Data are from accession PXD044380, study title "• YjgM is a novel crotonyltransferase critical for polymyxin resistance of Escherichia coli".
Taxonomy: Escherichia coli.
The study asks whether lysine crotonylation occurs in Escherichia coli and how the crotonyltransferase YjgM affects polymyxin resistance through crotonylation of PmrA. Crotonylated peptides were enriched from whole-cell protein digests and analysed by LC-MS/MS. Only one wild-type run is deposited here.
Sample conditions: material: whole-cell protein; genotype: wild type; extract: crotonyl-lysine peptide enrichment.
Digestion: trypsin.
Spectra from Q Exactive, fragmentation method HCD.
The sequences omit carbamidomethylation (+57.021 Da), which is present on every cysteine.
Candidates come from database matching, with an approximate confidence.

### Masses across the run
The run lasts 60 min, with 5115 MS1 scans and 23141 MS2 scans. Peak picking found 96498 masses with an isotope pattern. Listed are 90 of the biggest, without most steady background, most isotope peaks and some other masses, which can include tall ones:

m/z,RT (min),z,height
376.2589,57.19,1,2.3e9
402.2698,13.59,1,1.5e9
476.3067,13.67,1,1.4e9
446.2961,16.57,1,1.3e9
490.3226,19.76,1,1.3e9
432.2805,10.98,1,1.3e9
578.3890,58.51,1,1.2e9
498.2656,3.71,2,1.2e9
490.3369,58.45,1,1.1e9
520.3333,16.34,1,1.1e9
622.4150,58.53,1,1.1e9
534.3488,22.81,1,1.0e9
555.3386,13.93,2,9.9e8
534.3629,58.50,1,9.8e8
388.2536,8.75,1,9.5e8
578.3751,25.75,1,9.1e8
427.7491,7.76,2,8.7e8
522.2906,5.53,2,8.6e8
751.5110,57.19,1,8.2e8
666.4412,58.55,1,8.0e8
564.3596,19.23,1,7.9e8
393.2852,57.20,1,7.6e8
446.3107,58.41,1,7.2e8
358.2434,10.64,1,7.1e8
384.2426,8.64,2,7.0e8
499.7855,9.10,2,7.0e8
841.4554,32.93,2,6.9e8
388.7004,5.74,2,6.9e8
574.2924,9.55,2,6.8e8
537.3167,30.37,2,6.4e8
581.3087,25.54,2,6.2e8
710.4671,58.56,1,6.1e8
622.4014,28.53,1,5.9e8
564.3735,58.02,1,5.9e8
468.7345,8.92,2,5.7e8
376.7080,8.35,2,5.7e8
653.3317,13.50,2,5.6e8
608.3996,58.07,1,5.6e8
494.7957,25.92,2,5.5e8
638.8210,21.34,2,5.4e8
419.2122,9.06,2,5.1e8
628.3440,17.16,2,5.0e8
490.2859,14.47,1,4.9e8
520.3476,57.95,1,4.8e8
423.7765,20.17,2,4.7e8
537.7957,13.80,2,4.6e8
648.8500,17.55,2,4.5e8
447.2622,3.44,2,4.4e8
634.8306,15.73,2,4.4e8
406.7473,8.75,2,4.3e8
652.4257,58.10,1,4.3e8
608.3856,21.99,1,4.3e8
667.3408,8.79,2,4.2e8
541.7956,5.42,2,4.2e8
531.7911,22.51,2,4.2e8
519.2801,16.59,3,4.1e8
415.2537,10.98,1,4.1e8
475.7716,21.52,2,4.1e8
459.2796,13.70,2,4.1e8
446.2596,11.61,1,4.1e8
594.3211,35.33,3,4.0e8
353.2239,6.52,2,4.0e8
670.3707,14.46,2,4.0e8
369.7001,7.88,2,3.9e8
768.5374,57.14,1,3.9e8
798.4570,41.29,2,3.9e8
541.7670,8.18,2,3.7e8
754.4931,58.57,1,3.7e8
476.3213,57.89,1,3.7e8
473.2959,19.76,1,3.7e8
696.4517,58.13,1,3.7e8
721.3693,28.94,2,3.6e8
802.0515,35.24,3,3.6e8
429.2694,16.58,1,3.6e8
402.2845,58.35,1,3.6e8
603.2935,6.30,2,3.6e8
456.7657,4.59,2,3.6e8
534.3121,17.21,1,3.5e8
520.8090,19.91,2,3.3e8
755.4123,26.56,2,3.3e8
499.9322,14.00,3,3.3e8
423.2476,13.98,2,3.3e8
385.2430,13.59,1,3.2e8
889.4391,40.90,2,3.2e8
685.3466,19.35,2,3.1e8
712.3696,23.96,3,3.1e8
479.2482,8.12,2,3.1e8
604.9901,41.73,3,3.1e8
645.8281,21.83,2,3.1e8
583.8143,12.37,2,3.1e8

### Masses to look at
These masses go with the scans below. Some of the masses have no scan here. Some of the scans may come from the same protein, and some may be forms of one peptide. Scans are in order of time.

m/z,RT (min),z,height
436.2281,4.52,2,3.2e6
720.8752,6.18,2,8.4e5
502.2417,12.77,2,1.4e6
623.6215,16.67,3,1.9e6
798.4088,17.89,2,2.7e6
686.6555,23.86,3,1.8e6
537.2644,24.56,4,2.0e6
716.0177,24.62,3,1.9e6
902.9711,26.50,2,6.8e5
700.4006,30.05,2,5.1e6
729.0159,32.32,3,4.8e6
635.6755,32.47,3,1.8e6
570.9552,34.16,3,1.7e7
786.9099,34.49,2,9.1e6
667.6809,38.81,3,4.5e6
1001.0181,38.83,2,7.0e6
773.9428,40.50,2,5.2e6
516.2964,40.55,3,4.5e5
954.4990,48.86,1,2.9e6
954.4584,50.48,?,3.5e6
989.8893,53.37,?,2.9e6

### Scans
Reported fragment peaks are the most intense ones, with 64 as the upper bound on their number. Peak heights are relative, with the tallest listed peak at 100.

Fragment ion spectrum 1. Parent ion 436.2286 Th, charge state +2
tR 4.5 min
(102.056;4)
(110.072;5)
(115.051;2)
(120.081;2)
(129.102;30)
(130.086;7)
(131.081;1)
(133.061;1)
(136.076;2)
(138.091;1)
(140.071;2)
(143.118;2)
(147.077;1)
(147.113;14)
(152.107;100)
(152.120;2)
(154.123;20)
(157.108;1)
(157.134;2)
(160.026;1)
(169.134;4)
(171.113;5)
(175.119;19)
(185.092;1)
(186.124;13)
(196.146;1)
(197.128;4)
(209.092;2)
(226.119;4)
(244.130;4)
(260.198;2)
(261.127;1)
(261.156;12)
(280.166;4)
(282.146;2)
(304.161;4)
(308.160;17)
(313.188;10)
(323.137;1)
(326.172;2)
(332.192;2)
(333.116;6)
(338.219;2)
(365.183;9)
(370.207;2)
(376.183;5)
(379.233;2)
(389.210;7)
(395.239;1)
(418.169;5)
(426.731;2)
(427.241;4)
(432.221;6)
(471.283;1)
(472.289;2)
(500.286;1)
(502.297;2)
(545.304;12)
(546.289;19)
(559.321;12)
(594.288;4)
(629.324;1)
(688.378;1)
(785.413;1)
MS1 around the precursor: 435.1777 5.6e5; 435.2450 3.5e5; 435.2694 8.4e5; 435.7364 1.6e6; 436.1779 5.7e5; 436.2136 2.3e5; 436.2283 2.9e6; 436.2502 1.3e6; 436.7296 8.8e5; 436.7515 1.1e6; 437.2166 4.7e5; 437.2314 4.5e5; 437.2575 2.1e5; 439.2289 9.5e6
Identified fragments: a1 = 102.056, y1-H2O = 129.102, y1-NH3 = 130.086, y1 = 147.113, y2-NH3 = 244.130, y2 = 261.156, b2-H2O = 308.160, b2 = 326.172, b3-H2O = 365.183, y3 = 376.183, y5 = 546.289
Assignment: EK[+68.0262]GLDNK (moderate, 75%) or something else (very low, 25%)

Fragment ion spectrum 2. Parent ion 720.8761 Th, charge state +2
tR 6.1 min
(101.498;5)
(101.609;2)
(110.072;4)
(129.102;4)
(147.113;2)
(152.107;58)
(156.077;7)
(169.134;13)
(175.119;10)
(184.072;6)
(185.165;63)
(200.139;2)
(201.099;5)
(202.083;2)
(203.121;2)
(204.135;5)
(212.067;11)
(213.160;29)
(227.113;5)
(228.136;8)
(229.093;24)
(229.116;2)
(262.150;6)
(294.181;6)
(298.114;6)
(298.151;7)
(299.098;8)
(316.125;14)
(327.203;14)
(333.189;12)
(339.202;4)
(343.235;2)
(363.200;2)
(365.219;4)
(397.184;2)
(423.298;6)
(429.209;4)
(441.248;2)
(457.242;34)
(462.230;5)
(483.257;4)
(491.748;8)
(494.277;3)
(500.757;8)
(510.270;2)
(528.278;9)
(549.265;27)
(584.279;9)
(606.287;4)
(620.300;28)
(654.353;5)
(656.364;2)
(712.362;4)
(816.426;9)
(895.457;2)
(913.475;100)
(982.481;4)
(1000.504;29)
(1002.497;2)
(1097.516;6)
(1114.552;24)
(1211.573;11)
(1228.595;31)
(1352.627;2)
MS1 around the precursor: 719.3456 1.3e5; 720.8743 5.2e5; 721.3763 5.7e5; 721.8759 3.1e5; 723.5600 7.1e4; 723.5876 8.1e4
Identified fragments: y1 = 175.119, int(NS-H2O) = 184.072, a2 = 185.165, int(IN-CO) = 200.139, int(NN-CO) = 201.099, int(NS) = 202.083, b2 = 213.160, int(IN) = 228.136, int(NN) = 229.093, y2 = 262.150, int(PK[+68.0262]) = 294.181, int(NNS-H2O) = 298.114, int(NNS) = 316.125, b3 = 327.203, y3 = 333.189, int(PK[+68.0262]A) = 365.219, int(INNS) = 429.209, b4 = 441.248, y8++ = 457.242, y4 = 462.230, y9-H2O++ = 491.748, y9++ = 500.757, b5-H2O = 510.270, b5 = 528.278, y5 = 549.265, y11-NH3++ = 606.287, y6 = 620.300, precursor-NH3++ = 712.362, y7 = 816.426, y8-H2O = 895.457, y8 = 913.475, y9 = 1000.504, y10-NH3 = 1097.516, y10 = 1114.552, y11-NH3 = 1211.573, y11 = 1228.595
Assignment: VINNSPK[+68.0262]ASEASR (very high, 99%)

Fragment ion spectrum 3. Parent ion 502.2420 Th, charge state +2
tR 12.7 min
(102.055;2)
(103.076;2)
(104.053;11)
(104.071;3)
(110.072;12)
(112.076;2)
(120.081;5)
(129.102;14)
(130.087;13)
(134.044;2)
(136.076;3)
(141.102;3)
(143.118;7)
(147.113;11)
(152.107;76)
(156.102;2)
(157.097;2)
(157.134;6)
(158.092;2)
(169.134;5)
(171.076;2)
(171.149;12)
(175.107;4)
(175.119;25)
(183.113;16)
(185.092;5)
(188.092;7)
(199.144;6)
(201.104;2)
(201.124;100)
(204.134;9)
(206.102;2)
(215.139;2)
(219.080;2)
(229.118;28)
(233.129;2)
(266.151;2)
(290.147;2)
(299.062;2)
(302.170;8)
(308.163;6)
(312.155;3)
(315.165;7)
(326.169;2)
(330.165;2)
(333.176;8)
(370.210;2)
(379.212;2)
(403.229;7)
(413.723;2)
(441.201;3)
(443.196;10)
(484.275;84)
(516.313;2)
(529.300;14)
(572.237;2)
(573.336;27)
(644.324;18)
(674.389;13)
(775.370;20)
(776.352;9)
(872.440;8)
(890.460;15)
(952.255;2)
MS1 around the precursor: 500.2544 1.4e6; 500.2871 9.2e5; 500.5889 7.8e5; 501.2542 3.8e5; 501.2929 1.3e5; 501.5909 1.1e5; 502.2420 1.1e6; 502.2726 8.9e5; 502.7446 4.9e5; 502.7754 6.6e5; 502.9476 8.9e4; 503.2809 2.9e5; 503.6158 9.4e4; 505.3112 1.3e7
Identified fragments: immonium E = 102.055, immonium M = 104.053, y1-H2O = 129.102, y1-NH3 = 130.087, y1 = 147.113, a2 = 201.124, y2 = 204.134, b2 = 229.118, y3-H2O = 315.165, y3 = 333.176, int(MDK[+68.0262]) = 443.196, y4 = 529.300, int(MDK[+68.0262]E) = 572.237, y5 = 644.324, y6 = 775.370
Assignment: DLMDK[+68.0262]EGK (very high, 99%)
Probable second peptide in the scan: LDTTGLIDR, charge 2, m/z 502.27; its peaks: y1 = 175.119, y2 = 290.147, b3 = 330.165, y3 = 403.229, y4 = 516.313, y5 = 573.336, y8 = 890.460

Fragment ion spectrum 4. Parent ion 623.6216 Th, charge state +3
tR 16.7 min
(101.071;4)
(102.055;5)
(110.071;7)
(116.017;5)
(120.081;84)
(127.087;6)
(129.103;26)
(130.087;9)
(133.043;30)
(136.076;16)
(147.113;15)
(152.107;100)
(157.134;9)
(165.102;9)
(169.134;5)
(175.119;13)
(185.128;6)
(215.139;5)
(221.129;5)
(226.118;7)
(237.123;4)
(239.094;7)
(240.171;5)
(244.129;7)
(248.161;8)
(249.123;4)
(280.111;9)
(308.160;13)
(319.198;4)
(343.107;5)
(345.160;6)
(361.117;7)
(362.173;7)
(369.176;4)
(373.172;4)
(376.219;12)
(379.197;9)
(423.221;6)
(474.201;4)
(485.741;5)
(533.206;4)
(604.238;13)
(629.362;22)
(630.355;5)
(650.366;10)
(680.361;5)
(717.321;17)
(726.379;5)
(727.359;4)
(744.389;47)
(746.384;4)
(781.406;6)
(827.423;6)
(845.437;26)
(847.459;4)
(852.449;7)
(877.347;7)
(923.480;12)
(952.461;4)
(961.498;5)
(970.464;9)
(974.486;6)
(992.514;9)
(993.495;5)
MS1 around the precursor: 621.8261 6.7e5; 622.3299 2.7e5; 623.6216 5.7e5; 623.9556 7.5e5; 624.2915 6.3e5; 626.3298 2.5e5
Identified fragments: immonium E = 102.055, immonium F = 120.081, y1-H2O = 129.103, y1-NH3 = 130.087, immonium C(cam) = 133.043, y1 = 147.113, int(AL-CO) = 157.134, int(AL) = 185.128, int(FT-CO) = 221.129, b2-H2O = 226.118, b2 = 244.129, y2 = 248.161, int(FT) = 249.123, y3 = 319.198, int(ECA-H2O) = 343.107, int(CAL) = 345.160, int(ECA) = 361.117, int(N[+0.9840]GK[+68.0262]) = 369.176, b3 = 373.172, y4 = 376.219, y8++ = 423.221, int(ECAL) = 474.201, b4 = 533.206, b5 = 604.238, y6 = 629.362, b6 = 717.321, y7-H2O = 726.379, y7-NH3 = 727.359, y7 = 744.389, y8-H2O = 827.423, y8 = 845.437, b7 = 877.347, y9-H2O = 974.486, y9 = 992.514
Assignment: DKECALCFTN[+0.9840]GK[+68.0262]GATK (high, 90%)

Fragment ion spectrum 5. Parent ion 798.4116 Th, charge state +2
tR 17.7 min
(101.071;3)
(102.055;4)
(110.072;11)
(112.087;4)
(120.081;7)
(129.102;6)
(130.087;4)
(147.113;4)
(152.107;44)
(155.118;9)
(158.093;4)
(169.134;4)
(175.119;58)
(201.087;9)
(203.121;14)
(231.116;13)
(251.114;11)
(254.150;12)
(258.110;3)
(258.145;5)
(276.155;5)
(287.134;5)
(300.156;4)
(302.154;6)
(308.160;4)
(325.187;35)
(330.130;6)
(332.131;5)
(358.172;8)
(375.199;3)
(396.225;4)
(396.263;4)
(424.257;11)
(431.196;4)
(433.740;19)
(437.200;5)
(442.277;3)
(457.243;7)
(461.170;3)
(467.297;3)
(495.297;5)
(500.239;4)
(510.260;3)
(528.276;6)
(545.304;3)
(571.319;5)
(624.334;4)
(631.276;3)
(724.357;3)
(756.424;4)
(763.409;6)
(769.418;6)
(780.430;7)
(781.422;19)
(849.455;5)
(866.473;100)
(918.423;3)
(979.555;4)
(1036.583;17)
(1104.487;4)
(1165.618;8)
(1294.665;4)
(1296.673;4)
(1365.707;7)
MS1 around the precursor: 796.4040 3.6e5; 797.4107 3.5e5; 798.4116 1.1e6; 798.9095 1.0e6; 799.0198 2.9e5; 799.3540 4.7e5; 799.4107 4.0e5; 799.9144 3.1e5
Identified fragments: immonium E = 102.055, immonium R-NH3 = 112.087, y1-NH3 = 158.093, y1 = 175.119, int(AE) = 201.087, a2 = 203.121, b2 = 231.116, int(EGL) = 300.156, b3 = 302.154, int(AEE) = 330.130, b4 = 431.196, y7++ = 433.740, int(MAEE) = 461.170, y6 = 769.418, y7-NH3 = 849.455, y7 = 866.473, y8 = 979.555, y9 = 1036.583, y10 = 1165.618, y11 = 1294.665, y12 = 1365.707
Assignment: VMAEEGLPPK[+68.0262]EATR (very high, 99%)

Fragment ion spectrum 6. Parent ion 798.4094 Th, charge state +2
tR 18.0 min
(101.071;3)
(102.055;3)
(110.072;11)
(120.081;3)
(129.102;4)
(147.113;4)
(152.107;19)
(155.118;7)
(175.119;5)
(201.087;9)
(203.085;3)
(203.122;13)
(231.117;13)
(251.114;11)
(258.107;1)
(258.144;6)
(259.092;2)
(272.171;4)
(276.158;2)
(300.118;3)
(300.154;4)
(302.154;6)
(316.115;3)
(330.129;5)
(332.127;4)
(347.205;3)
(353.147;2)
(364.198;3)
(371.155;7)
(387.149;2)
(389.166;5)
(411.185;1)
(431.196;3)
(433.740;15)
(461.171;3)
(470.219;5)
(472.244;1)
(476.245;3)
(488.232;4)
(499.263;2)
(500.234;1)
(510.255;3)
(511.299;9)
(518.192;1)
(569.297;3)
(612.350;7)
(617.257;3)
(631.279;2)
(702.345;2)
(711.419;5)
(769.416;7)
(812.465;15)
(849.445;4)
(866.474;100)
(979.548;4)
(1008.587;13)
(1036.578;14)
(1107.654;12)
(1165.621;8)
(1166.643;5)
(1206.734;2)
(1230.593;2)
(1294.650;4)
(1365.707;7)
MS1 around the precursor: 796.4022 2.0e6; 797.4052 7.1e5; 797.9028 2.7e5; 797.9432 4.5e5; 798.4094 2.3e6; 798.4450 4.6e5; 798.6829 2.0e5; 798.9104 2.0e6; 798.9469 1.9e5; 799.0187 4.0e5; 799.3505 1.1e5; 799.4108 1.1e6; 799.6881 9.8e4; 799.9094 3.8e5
The same precursor as scan 5 and at about the same time. The peaks in common include scan 5's y6, y7, y7++, y8, y9, y10, y11 and y12.
Identified fragments: immonium E = 102.055, y1 = 175.119, int(AE) = 201.087, int(MA) = 203.085, a2 = 203.122, b2 = 231.117, int(EE) = 259.092, int(EGL) = 300.154, b3 = 302.154, int(EEG) = 316.115, int(AEE) = 330.129, int(MAE) = 332.127, y3 = 347.205, int(AEEG) = 387.149, b4 = 431.196, y7++ = 433.740, int(MAEE) = 461.171, y4 = 476.245, b6 = 617.257, b13-H2O++ = 702.345, y6 = 769.416, y7-NH3 = 849.445, y7 = 866.474, y8 = 979.548, y9 = 1036.578, y10 = 1165.621, y11 = 1294.650, y12 = 1365.707
Assignment: VMAEEGLPPK[+68.0262]EATR (very high, 99%)

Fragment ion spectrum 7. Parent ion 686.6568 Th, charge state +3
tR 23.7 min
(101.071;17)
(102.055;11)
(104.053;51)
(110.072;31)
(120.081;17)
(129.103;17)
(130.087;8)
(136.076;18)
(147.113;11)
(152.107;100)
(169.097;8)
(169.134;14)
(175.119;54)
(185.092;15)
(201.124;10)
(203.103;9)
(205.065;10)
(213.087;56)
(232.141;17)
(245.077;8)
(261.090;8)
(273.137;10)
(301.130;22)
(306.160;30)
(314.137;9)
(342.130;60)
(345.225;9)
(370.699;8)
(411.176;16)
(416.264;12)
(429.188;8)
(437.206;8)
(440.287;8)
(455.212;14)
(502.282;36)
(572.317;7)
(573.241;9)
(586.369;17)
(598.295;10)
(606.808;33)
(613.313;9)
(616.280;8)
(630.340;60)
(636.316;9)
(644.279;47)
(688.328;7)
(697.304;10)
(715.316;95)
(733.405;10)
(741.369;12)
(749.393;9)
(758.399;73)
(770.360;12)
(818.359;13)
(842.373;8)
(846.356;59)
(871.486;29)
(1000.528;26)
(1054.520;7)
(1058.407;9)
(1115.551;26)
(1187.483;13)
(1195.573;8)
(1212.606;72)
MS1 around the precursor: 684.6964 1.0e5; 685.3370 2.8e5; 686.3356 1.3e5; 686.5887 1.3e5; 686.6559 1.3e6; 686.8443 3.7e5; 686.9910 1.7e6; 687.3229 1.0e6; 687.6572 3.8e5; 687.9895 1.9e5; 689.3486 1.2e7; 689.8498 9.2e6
Identified fragments: immonium Q = 101.071, immonium E = 102.055, immonium M = 104.053, immonium H = 110.072, immonium Y = 136.076, y1 = 175.119, int(PD-CO) = 185.092, int(PD) = 213.087, int(DE) = 245.077, a2 = 273.137, b2 = 301.130, y2 = 306.160, int(PDE) = 342.130, b3-H2O = 411.176, b3 = 429.188, int(PDEL) = 455.212, y3 = 502.282, b5 = 573.241, y9-NH3++ = 598.295, y9++ = 606.808, y4-NH3 = 613.313, a6 = 616.280, y4 = 630.340, b6 = 644.279, b7-H2O = 697.304, b7 = 715.316, y5-NH3 = 741.369, y5 = 758.399, a8 = 818.359, b8 = 846.356, y6 = 871.486, y7 = 1000.528, y8 = 1115.551, b11 = 1187.483, y9-NH3 = 1195.573, y9 = 1212.606
Assignment: HYQSGAAMPDELQQK[+68.0262]MR (very high, 99%)

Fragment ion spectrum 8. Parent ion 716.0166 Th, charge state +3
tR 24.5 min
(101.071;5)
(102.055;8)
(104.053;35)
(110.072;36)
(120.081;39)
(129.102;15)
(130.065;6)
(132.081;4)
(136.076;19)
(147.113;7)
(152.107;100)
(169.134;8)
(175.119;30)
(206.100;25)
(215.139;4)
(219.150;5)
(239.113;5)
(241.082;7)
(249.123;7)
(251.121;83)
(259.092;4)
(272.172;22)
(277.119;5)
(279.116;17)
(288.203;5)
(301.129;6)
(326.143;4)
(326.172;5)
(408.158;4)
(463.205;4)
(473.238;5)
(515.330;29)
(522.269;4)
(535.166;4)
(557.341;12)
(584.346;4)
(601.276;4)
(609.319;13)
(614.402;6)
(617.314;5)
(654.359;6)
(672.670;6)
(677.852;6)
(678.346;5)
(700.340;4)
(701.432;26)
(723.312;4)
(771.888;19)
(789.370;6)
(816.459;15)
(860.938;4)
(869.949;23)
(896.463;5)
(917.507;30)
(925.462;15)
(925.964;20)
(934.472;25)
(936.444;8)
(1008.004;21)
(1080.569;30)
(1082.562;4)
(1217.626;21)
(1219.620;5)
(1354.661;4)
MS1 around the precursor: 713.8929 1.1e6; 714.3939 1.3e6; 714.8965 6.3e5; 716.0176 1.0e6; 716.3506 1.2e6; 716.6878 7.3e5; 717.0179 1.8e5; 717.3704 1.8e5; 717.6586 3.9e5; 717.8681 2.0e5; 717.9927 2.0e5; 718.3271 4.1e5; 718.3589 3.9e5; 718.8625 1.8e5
Identified fragments: immonium E = 102.055, immonium M = 104.053, immonium H = 110.072, immonium F = 120.081, immonium Y = 136.076, y1 = 175.119, int(TH) = 239.113, int(FE-CO) = 249.123, a2 = 251.121, int(FE) = 277.119, b2 = 279.116, y2 = 288.203, int(HY) = 301.129, int(EK[+68.0262]) = 326.172, b3 = 408.158, int(STHH) = 463.205, int(FEK[+68.0262]) = 473.238, y5 = 515.330, int(K[+68.0262]STH) = 522.269, y11++ = 609.319, y6 = 614.402, y12++ = 677.852, y7 = 701.432, b11++ = 723.312, y14++ = 771.888, y8 = 816.459, y15-H2O++ = 860.938, y15++ = 869.949, y9 = 917.507, y16-H2O++ = 925.462, y16-NH3++ = 925.964, y16++ = 934.472, y17++ = 1008.004, y10 = 1080.569, y11 = 1217.626
Assignment: MFEK[+68.0262]STHHYTDSVGGILR (very high, 99%)

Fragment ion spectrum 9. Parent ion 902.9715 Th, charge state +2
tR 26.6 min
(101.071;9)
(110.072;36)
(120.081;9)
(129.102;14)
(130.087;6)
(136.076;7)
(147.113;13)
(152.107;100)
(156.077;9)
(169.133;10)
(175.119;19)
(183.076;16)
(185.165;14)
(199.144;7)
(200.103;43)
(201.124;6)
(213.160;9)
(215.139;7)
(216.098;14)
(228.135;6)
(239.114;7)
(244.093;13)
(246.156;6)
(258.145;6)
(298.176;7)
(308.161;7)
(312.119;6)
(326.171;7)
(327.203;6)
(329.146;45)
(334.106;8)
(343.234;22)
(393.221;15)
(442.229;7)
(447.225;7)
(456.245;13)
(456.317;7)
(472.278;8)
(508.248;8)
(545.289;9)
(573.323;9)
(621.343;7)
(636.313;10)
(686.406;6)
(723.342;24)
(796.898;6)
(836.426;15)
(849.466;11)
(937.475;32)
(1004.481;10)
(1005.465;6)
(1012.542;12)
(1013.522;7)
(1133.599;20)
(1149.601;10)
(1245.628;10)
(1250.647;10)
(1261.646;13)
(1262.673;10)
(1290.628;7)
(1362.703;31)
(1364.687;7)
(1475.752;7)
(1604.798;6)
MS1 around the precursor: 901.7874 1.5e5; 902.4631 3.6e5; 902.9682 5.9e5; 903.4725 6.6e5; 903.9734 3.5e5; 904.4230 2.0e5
Identified fragments: immonium H = 110.072, y1-H2O = 129.102, y1-NH3 = 130.087, immonium Y = 136.076, y1 = 147.113, a2 = 185.165, b2 = 213.160, y2-H2O = 258.145, b3 = 327.203, b4 = 456.245, y3 = 472.278, y4 = 573.323, y5 = 686.406, y12++ = 796.898, y6 = 849.466, y7 = 1012.542, y8 = 1149.601, y9 = 1250.647
Assignment: VLNEVTHYYLTK[+68.0262]EK (high, 90%)

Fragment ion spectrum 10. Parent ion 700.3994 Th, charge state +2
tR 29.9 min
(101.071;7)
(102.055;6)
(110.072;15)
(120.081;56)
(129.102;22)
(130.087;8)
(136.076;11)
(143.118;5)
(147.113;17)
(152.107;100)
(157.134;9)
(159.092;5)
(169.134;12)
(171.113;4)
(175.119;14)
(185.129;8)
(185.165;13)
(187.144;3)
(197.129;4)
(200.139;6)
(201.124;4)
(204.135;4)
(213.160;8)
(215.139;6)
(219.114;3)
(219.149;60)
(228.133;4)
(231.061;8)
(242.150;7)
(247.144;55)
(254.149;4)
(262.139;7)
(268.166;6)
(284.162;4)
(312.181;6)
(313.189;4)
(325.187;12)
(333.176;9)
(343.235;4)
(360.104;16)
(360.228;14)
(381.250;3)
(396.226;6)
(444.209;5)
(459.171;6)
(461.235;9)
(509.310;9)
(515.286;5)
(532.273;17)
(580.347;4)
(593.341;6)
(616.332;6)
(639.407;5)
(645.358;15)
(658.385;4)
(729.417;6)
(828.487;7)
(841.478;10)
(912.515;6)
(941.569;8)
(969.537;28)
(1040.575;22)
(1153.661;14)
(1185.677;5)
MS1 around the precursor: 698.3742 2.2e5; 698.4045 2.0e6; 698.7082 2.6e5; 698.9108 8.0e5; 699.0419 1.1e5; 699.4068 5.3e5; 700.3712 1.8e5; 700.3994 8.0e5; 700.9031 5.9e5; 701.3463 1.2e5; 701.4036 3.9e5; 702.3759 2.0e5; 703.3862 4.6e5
Identified fragments: immonium Q = 101.071, immonium F = 120.081, y1-H2O = 129.102, y1-NH3 = 130.087, y1 = 147.113, int(LA-CO) = 157.134, int(LA) = 185.129, int(VL-CO) = 185.165, int(VL) = 213.160, a2 = 219.149, int(LAG) = 242.150, b2 = 247.144, y2 = 262.139, int(AK[+68.0262]) = 268.166, int(LAQ) = 313.189, int(GAK[+68.0262]) = 325.187, y3 = 333.176, b3 = 360.228, int(AK[+68.0262]L) = 381.250, int(AGAK[+68.0262]) = 396.226, y4-NH3 = 444.209, y4 = 461.235, int(K[+68.0262]LAQ) = 509.310, y5 = 532.273, y6 = 645.358, y7 = 841.478, y8 = 912.515, y9 = 969.537, y10 = 1040.575, y11 = 1153.661
Assignment: FVLAGAK[+68.0262]LAQADK (very high, 99%)

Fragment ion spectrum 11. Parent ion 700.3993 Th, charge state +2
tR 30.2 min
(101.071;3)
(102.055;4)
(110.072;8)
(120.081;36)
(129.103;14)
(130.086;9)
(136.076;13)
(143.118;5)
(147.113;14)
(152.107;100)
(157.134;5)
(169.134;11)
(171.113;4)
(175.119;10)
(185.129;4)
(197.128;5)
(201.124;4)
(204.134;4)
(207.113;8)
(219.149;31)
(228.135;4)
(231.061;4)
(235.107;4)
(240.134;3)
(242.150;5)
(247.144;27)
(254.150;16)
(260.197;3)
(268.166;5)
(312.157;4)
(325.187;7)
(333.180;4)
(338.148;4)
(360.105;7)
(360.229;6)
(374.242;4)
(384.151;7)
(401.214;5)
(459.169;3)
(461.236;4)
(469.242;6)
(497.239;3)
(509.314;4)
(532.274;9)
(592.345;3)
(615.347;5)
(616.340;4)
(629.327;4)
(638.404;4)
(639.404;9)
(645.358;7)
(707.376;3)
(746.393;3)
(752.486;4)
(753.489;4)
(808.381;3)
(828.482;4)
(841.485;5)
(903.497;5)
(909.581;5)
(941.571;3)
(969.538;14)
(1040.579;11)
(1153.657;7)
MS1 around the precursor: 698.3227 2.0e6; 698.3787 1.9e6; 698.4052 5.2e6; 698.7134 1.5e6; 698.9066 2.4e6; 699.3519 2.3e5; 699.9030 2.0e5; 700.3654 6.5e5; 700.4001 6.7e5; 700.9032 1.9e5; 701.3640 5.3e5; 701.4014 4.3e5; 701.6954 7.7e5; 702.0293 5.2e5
Same precursor as scan 10 and at about the same time. The peaks in common include that scan's y3, y4, y5, y6, y7, y9, y10 and y11.
Identified fragments: immonium Q = 101.071, immonium F = 120.081, y1-H2O = 129.103, y1-NH3 = 130.086, y1 = 147.113, a2 = 219.149, int(LAG) = 242.150, b2 = 247.144, int(GAK[+68.0262]) = 325.187, y3 = 333.180, b3 = 360.229, y4 = 461.236, y5 = 532.274, y6 = 645.358, y7 = 841.485, y9 = 969.538, y10 = 1040.579, y11 = 1153.657
Assignment: FVLAGAK[+68.0262]LAQADK (very high, 99%)

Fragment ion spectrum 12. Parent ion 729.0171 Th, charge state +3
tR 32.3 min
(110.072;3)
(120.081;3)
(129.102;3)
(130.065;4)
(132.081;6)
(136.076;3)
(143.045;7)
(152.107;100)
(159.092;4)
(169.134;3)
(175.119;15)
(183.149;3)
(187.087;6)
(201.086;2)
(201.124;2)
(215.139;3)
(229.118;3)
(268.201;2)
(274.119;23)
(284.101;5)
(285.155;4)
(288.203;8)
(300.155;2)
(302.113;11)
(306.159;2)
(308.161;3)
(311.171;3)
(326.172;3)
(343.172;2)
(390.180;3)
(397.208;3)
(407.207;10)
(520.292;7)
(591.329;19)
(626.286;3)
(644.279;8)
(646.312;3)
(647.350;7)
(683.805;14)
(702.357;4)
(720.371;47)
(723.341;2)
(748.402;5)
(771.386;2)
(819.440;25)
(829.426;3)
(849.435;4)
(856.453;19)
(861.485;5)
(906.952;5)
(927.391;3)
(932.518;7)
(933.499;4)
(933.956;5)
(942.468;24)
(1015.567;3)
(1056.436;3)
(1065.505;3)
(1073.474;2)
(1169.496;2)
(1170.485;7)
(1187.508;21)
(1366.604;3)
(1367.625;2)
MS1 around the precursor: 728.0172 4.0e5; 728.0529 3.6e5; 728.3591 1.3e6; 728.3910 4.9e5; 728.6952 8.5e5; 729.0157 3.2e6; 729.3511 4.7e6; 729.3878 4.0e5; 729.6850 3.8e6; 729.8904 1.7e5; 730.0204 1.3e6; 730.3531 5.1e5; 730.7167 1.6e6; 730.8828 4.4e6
Identified fragments: immonium W = 159.092, y1 = 175.119, int(EA) = 201.086, int(VE-CO) = 201.124, int(IT) = 215.139, int(VE) = 229.118, a2 = 274.119, b2-H2O = 284.101, int(VEA) = 300.155, b2 = 302.113, y2 = 306.159, int(NK[+68.0262]) = 311.171, int(ADR) = 343.172, y3-NH3 = 390.180, y3 = 407.207, y4 = 520.292, y5 = 591.329, b5 = 644.279, b11++ = 683.805, y6-H2O = 702.357, y6 = 720.371, precursor-NH3+++ = 723.341, y13++ = 771.386, y7 = 819.440, y14++ = 849.435, y15++ = 906.952, b8 = 927.391, y16-NH3++ = 933.956, y16++ = 942.468, y8 = 1015.567, b9 = 1056.436, b10 = 1170.485, b11 = 1366.604
Assignment: DWADRPGEENK[+68.0262]VEAITMR (very high, 99%)

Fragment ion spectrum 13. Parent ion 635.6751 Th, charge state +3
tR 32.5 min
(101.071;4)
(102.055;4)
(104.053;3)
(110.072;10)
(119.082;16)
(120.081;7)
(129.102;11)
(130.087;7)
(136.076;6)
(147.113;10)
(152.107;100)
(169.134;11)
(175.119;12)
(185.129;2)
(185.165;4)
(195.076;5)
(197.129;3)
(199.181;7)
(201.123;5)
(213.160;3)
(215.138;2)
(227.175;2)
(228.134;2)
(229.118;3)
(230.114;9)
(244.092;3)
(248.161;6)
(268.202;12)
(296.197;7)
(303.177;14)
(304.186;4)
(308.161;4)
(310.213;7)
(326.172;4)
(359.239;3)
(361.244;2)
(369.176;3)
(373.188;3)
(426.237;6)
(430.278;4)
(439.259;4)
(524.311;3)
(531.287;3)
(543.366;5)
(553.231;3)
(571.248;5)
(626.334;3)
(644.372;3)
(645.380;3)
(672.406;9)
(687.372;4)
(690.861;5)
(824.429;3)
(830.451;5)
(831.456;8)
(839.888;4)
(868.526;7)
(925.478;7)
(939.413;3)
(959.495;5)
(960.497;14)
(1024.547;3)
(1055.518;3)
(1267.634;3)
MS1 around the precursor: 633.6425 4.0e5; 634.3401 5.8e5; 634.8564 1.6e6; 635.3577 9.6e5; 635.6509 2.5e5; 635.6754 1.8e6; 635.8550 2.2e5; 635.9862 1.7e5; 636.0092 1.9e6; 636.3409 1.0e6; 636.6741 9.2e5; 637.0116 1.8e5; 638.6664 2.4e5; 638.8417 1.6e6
Identified fragments: immonium Q = 101.071, immonium E = 102.055, immonium H = 110.072, y1-H2O = 129.102, y1-NH3 = 130.087, immonium Y = 136.076, y1 = 147.113, b2 = 230.114, y2 = 248.161, y3 = 361.244, b3 = 426.237, y4 = 524.311, y5 = 687.372, y11++ = 690.861, y6 = 824.429, y7 = 925.478, y8 = 1024.547, y10 = 1267.634
Assignment: TQK[+68.0262]VLNEVTHYYLTK (very high, 99%)

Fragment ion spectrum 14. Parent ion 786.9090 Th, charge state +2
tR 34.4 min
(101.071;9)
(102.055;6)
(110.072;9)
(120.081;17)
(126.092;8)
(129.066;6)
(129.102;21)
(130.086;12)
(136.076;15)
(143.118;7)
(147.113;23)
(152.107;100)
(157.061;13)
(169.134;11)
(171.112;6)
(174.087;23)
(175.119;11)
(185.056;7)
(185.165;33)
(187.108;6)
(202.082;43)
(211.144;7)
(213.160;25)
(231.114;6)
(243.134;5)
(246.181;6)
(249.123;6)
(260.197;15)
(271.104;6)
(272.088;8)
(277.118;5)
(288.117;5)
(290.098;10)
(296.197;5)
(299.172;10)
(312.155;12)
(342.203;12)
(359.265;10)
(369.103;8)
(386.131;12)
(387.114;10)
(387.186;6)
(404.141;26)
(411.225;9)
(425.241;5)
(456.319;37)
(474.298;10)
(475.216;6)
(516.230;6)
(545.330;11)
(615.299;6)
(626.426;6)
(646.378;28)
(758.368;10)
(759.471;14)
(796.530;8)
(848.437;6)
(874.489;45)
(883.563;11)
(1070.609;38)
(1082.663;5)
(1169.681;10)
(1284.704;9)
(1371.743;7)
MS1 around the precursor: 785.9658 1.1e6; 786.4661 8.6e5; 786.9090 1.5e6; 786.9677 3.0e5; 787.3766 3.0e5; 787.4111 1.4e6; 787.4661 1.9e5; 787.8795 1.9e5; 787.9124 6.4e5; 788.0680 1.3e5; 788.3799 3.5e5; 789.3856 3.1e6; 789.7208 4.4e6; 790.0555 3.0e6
Identified fragments: no assignments
Assignment: unknown

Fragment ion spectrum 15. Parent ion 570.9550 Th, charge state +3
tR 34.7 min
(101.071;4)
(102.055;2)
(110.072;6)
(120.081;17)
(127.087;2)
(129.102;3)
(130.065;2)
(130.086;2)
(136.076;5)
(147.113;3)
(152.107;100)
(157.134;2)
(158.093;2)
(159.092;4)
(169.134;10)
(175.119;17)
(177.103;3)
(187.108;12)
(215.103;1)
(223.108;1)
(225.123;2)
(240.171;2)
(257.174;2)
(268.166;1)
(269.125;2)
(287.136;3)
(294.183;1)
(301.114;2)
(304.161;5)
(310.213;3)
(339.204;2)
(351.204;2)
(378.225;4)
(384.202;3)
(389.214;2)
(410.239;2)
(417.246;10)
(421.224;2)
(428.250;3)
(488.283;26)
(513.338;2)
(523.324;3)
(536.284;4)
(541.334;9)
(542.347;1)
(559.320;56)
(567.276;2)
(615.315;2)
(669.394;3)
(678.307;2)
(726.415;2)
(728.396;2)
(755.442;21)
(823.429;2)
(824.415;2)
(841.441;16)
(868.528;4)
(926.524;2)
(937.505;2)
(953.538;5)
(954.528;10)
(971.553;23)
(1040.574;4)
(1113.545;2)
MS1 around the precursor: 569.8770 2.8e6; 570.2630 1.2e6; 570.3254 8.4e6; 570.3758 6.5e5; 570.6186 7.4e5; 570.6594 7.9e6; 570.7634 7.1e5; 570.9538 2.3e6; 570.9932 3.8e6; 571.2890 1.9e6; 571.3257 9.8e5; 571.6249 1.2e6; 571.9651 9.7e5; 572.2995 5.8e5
Identified fragments: no assignments
Assignment: unidentified

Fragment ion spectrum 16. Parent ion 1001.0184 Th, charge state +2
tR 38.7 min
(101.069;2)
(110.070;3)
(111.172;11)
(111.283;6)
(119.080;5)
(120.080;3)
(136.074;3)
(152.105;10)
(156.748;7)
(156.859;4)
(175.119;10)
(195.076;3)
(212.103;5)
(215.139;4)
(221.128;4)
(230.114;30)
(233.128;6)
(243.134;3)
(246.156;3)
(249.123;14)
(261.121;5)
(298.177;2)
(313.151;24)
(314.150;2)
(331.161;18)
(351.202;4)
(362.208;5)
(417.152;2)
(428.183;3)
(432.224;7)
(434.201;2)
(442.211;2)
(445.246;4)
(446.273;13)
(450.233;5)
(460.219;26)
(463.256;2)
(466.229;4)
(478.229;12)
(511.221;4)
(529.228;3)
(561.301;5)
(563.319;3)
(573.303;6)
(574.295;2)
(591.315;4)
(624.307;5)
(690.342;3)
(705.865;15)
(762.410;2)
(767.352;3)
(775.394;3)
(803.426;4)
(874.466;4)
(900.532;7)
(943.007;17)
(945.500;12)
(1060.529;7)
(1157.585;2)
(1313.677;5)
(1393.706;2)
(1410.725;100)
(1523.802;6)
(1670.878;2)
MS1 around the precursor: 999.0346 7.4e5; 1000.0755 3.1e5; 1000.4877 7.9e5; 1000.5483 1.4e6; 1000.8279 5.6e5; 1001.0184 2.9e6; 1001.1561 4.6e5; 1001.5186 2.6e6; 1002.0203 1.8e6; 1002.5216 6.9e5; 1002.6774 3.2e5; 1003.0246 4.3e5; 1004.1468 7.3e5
Identified fragments: immonium Q = 101.069, immonium F = 120.080, y1 = 175.119, b2-H2O = 212.103, int(LE-CO) = 215.139, int(TF-CO) = 221.128, b2 = 230.114, int(LE) = 243.134, y2 = 246.156, int(TF) = 249.123, b3-H2O = 313.151, b3 = 331.161, int(PGK[+68.0262]) = 351.202, int(TFI) = 362.208, y4 = 446.273, a4 = 450.233, b4-H2O = 460.219, int(PGK[+68.0262]D) = 466.229, b4 = 478.229, y5 = 561.301, a5 = 563.319, b5-H2O = 573.303, b5 = 591.315, y6 = 690.342, y13++ = 705.865, y14++ = 762.410, y7 = 803.426, y8 = 874.466, y9 = 945.500, y10 = 1060.529, y12 = 1313.677, y13-NH3 = 1393.706, y13 = 1410.725, y14 = 1523.802, y15 = 1670.878
Assignment: TQTFIPGK[+68.0262]DAALEDSIAR (very high, 99%)

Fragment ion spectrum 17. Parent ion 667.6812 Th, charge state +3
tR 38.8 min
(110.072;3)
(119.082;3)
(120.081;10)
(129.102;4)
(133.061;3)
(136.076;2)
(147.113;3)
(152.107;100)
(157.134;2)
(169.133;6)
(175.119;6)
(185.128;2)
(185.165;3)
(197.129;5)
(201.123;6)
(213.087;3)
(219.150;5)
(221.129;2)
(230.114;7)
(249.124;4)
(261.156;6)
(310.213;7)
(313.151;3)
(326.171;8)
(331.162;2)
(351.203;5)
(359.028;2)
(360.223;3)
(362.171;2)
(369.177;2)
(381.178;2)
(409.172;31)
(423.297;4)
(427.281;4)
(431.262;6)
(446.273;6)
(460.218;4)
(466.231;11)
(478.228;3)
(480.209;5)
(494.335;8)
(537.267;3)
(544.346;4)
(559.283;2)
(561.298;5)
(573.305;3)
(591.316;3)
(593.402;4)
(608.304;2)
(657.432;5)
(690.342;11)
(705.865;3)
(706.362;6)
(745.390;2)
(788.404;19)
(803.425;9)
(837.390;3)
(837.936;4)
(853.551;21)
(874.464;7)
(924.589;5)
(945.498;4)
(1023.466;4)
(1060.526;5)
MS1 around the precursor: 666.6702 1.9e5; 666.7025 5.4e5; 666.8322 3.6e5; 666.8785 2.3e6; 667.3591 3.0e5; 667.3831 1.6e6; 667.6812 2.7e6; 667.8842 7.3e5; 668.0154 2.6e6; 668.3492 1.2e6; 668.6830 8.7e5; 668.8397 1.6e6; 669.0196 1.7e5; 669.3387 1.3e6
Same neutral mass as scan 16, at another charge and at about the same time. Recurring here: that scan's y4, y5, y6, y7, y8, y9, y10 and y13++.
Identified fragments: immonium F = 120.081, y1 = 175.119, b2-NH3 = 213.087, b2 = 230.114, b3-H2O = 313.151, b3 = 331.162, int(PGK[+68.0262]) = 351.203, int(GK[+68.0262]D) = 369.177, y4 = 446.273, b4-H2O = 460.218, int(PGK[+68.0262]D) = 466.231, b4 = 478.228, int(PGK[+68.0262]DA) = 537.267, y5 = 561.298, b5-H2O = 573.305, b5 = 591.316, int(PGK[+68.0262]DAA) = 608.304, y6 = 690.342, y13++ = 705.865, y13++ 13C = 706.362, b7 = 745.390, y7 = 803.425, y8 = 874.464, y9 = 945.498, y10 = 1060.526
Assignment: TQTFIPGK[+68.0262]DAALEDSIAR (very high, 99%)

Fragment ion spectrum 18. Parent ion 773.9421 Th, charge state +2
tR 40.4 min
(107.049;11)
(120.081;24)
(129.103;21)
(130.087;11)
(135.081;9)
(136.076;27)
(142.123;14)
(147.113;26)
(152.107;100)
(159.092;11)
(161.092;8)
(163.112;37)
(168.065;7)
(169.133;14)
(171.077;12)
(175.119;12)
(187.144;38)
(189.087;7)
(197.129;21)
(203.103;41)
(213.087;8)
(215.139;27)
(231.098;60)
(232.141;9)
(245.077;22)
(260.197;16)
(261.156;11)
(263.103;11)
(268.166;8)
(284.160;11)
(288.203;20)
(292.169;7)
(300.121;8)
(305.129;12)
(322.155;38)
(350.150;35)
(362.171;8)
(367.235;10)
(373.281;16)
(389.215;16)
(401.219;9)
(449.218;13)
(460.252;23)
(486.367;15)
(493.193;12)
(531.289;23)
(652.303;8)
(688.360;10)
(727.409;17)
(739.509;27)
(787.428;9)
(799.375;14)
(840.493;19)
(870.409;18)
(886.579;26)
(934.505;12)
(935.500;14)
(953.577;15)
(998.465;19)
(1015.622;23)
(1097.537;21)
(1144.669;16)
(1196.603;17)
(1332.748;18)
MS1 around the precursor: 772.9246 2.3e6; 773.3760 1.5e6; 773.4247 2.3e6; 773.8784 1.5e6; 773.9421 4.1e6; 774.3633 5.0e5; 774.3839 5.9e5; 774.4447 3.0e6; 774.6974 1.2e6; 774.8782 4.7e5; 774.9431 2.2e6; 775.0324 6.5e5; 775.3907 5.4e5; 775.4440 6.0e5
Identified fragments: immonium F = 120.081, y1-H2O = 129.103, y1-NH3 = 130.087, y1 = 147.113, a2 = 187.144, b2-H2O = 197.129, b2 = 215.139, y2 = 260.197, b3-H2O = 284.160, int(GK[+68.0262]I) = 367.235, y3 = 373.281, int(FGK[+68.0262]) = 401.219, y4 = 486.367, y6 = 739.509, y7 = 886.579, y8 = 1015.622, y9 = 1144.669, y11 = 1332.748
Assignment: LTSTEEFGK[+68.0262]ILLK (very high, 99%)

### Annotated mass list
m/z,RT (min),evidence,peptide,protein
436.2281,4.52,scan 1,EK[+68.0262]GLDNK (uncertain),"dcp, if the peptide is right"
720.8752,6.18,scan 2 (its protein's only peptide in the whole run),VINNSPK[+68.0262]ASEASR,galR (rests on one peptide)
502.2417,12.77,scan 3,DLMDK[+68.0262]EGK,acrB
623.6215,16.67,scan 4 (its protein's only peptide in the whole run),DKECALCFTN[+0.9840]GK[+68.0262]GATK,ycaO (rests on one peptide)
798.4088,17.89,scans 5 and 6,VMAEEGLPPK[+68.0262]EATR,acrB
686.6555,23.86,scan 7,HYQSGAAMPDELQQK[+68.0262]MR,dcp
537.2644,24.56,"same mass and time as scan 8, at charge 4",MFEK[+68.0262]STHHYTDSVGGILR,acrB
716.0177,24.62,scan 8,MFEK[+68.0262]STHHYTDSVGGILR,acrB
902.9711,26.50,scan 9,VLNEVTHYYLTK[+68.0262]EK,acrB
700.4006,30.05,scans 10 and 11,FVLAGAK[+68.0262]LAQADK,dcp
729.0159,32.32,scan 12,DWADRPGEENK[+68.0262]VEAITMR,acrB
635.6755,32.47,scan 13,TQK[+68.0262]VLNEVTHYYLTK,acrB
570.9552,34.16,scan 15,unassigned,-
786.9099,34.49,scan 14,unassigned,-
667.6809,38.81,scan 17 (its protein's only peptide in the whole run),TQTFIPGK[+68.0262]DAALEDSIAR,ycaO (rests on one peptide)
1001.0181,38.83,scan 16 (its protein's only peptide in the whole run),TQTFIPGK[+68.0262]DAALEDSIAR,ycaO (rests on one peptide)
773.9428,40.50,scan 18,LTSTEEFGK[+68.0262]ILLK,acrB
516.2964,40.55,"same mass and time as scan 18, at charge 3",LTSTEEFGK[+68.0262]ILLK,acrB
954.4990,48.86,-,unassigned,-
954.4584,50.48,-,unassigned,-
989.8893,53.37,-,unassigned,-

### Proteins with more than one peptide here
- Scans 3, 5, 6, 8, 9, 12, 13 and 18: 7 peptides of Multidrug efflux pump subunit AcrB (acrB, P31224). These scans cover residues 240-252, 419-432, 519-536, 587-603, 633-650 and 951-958 of its 1049 residues.
- Scans 4, 16 and 17: 2 peptides of Ribosomal protein S12 methylthiotransferase accessory factor YcaO (ycaO, P75838). These scans cover residues 2-19 and 50-65 of its 586 residues.
- Scans 7, 10 and 11: 2 peptides of Dipeptidyl carboxypeptidase (dcp, P24171). These scans cover residues 143-155 and 521-537 of its 681 residues. Scan 1 may belong here too.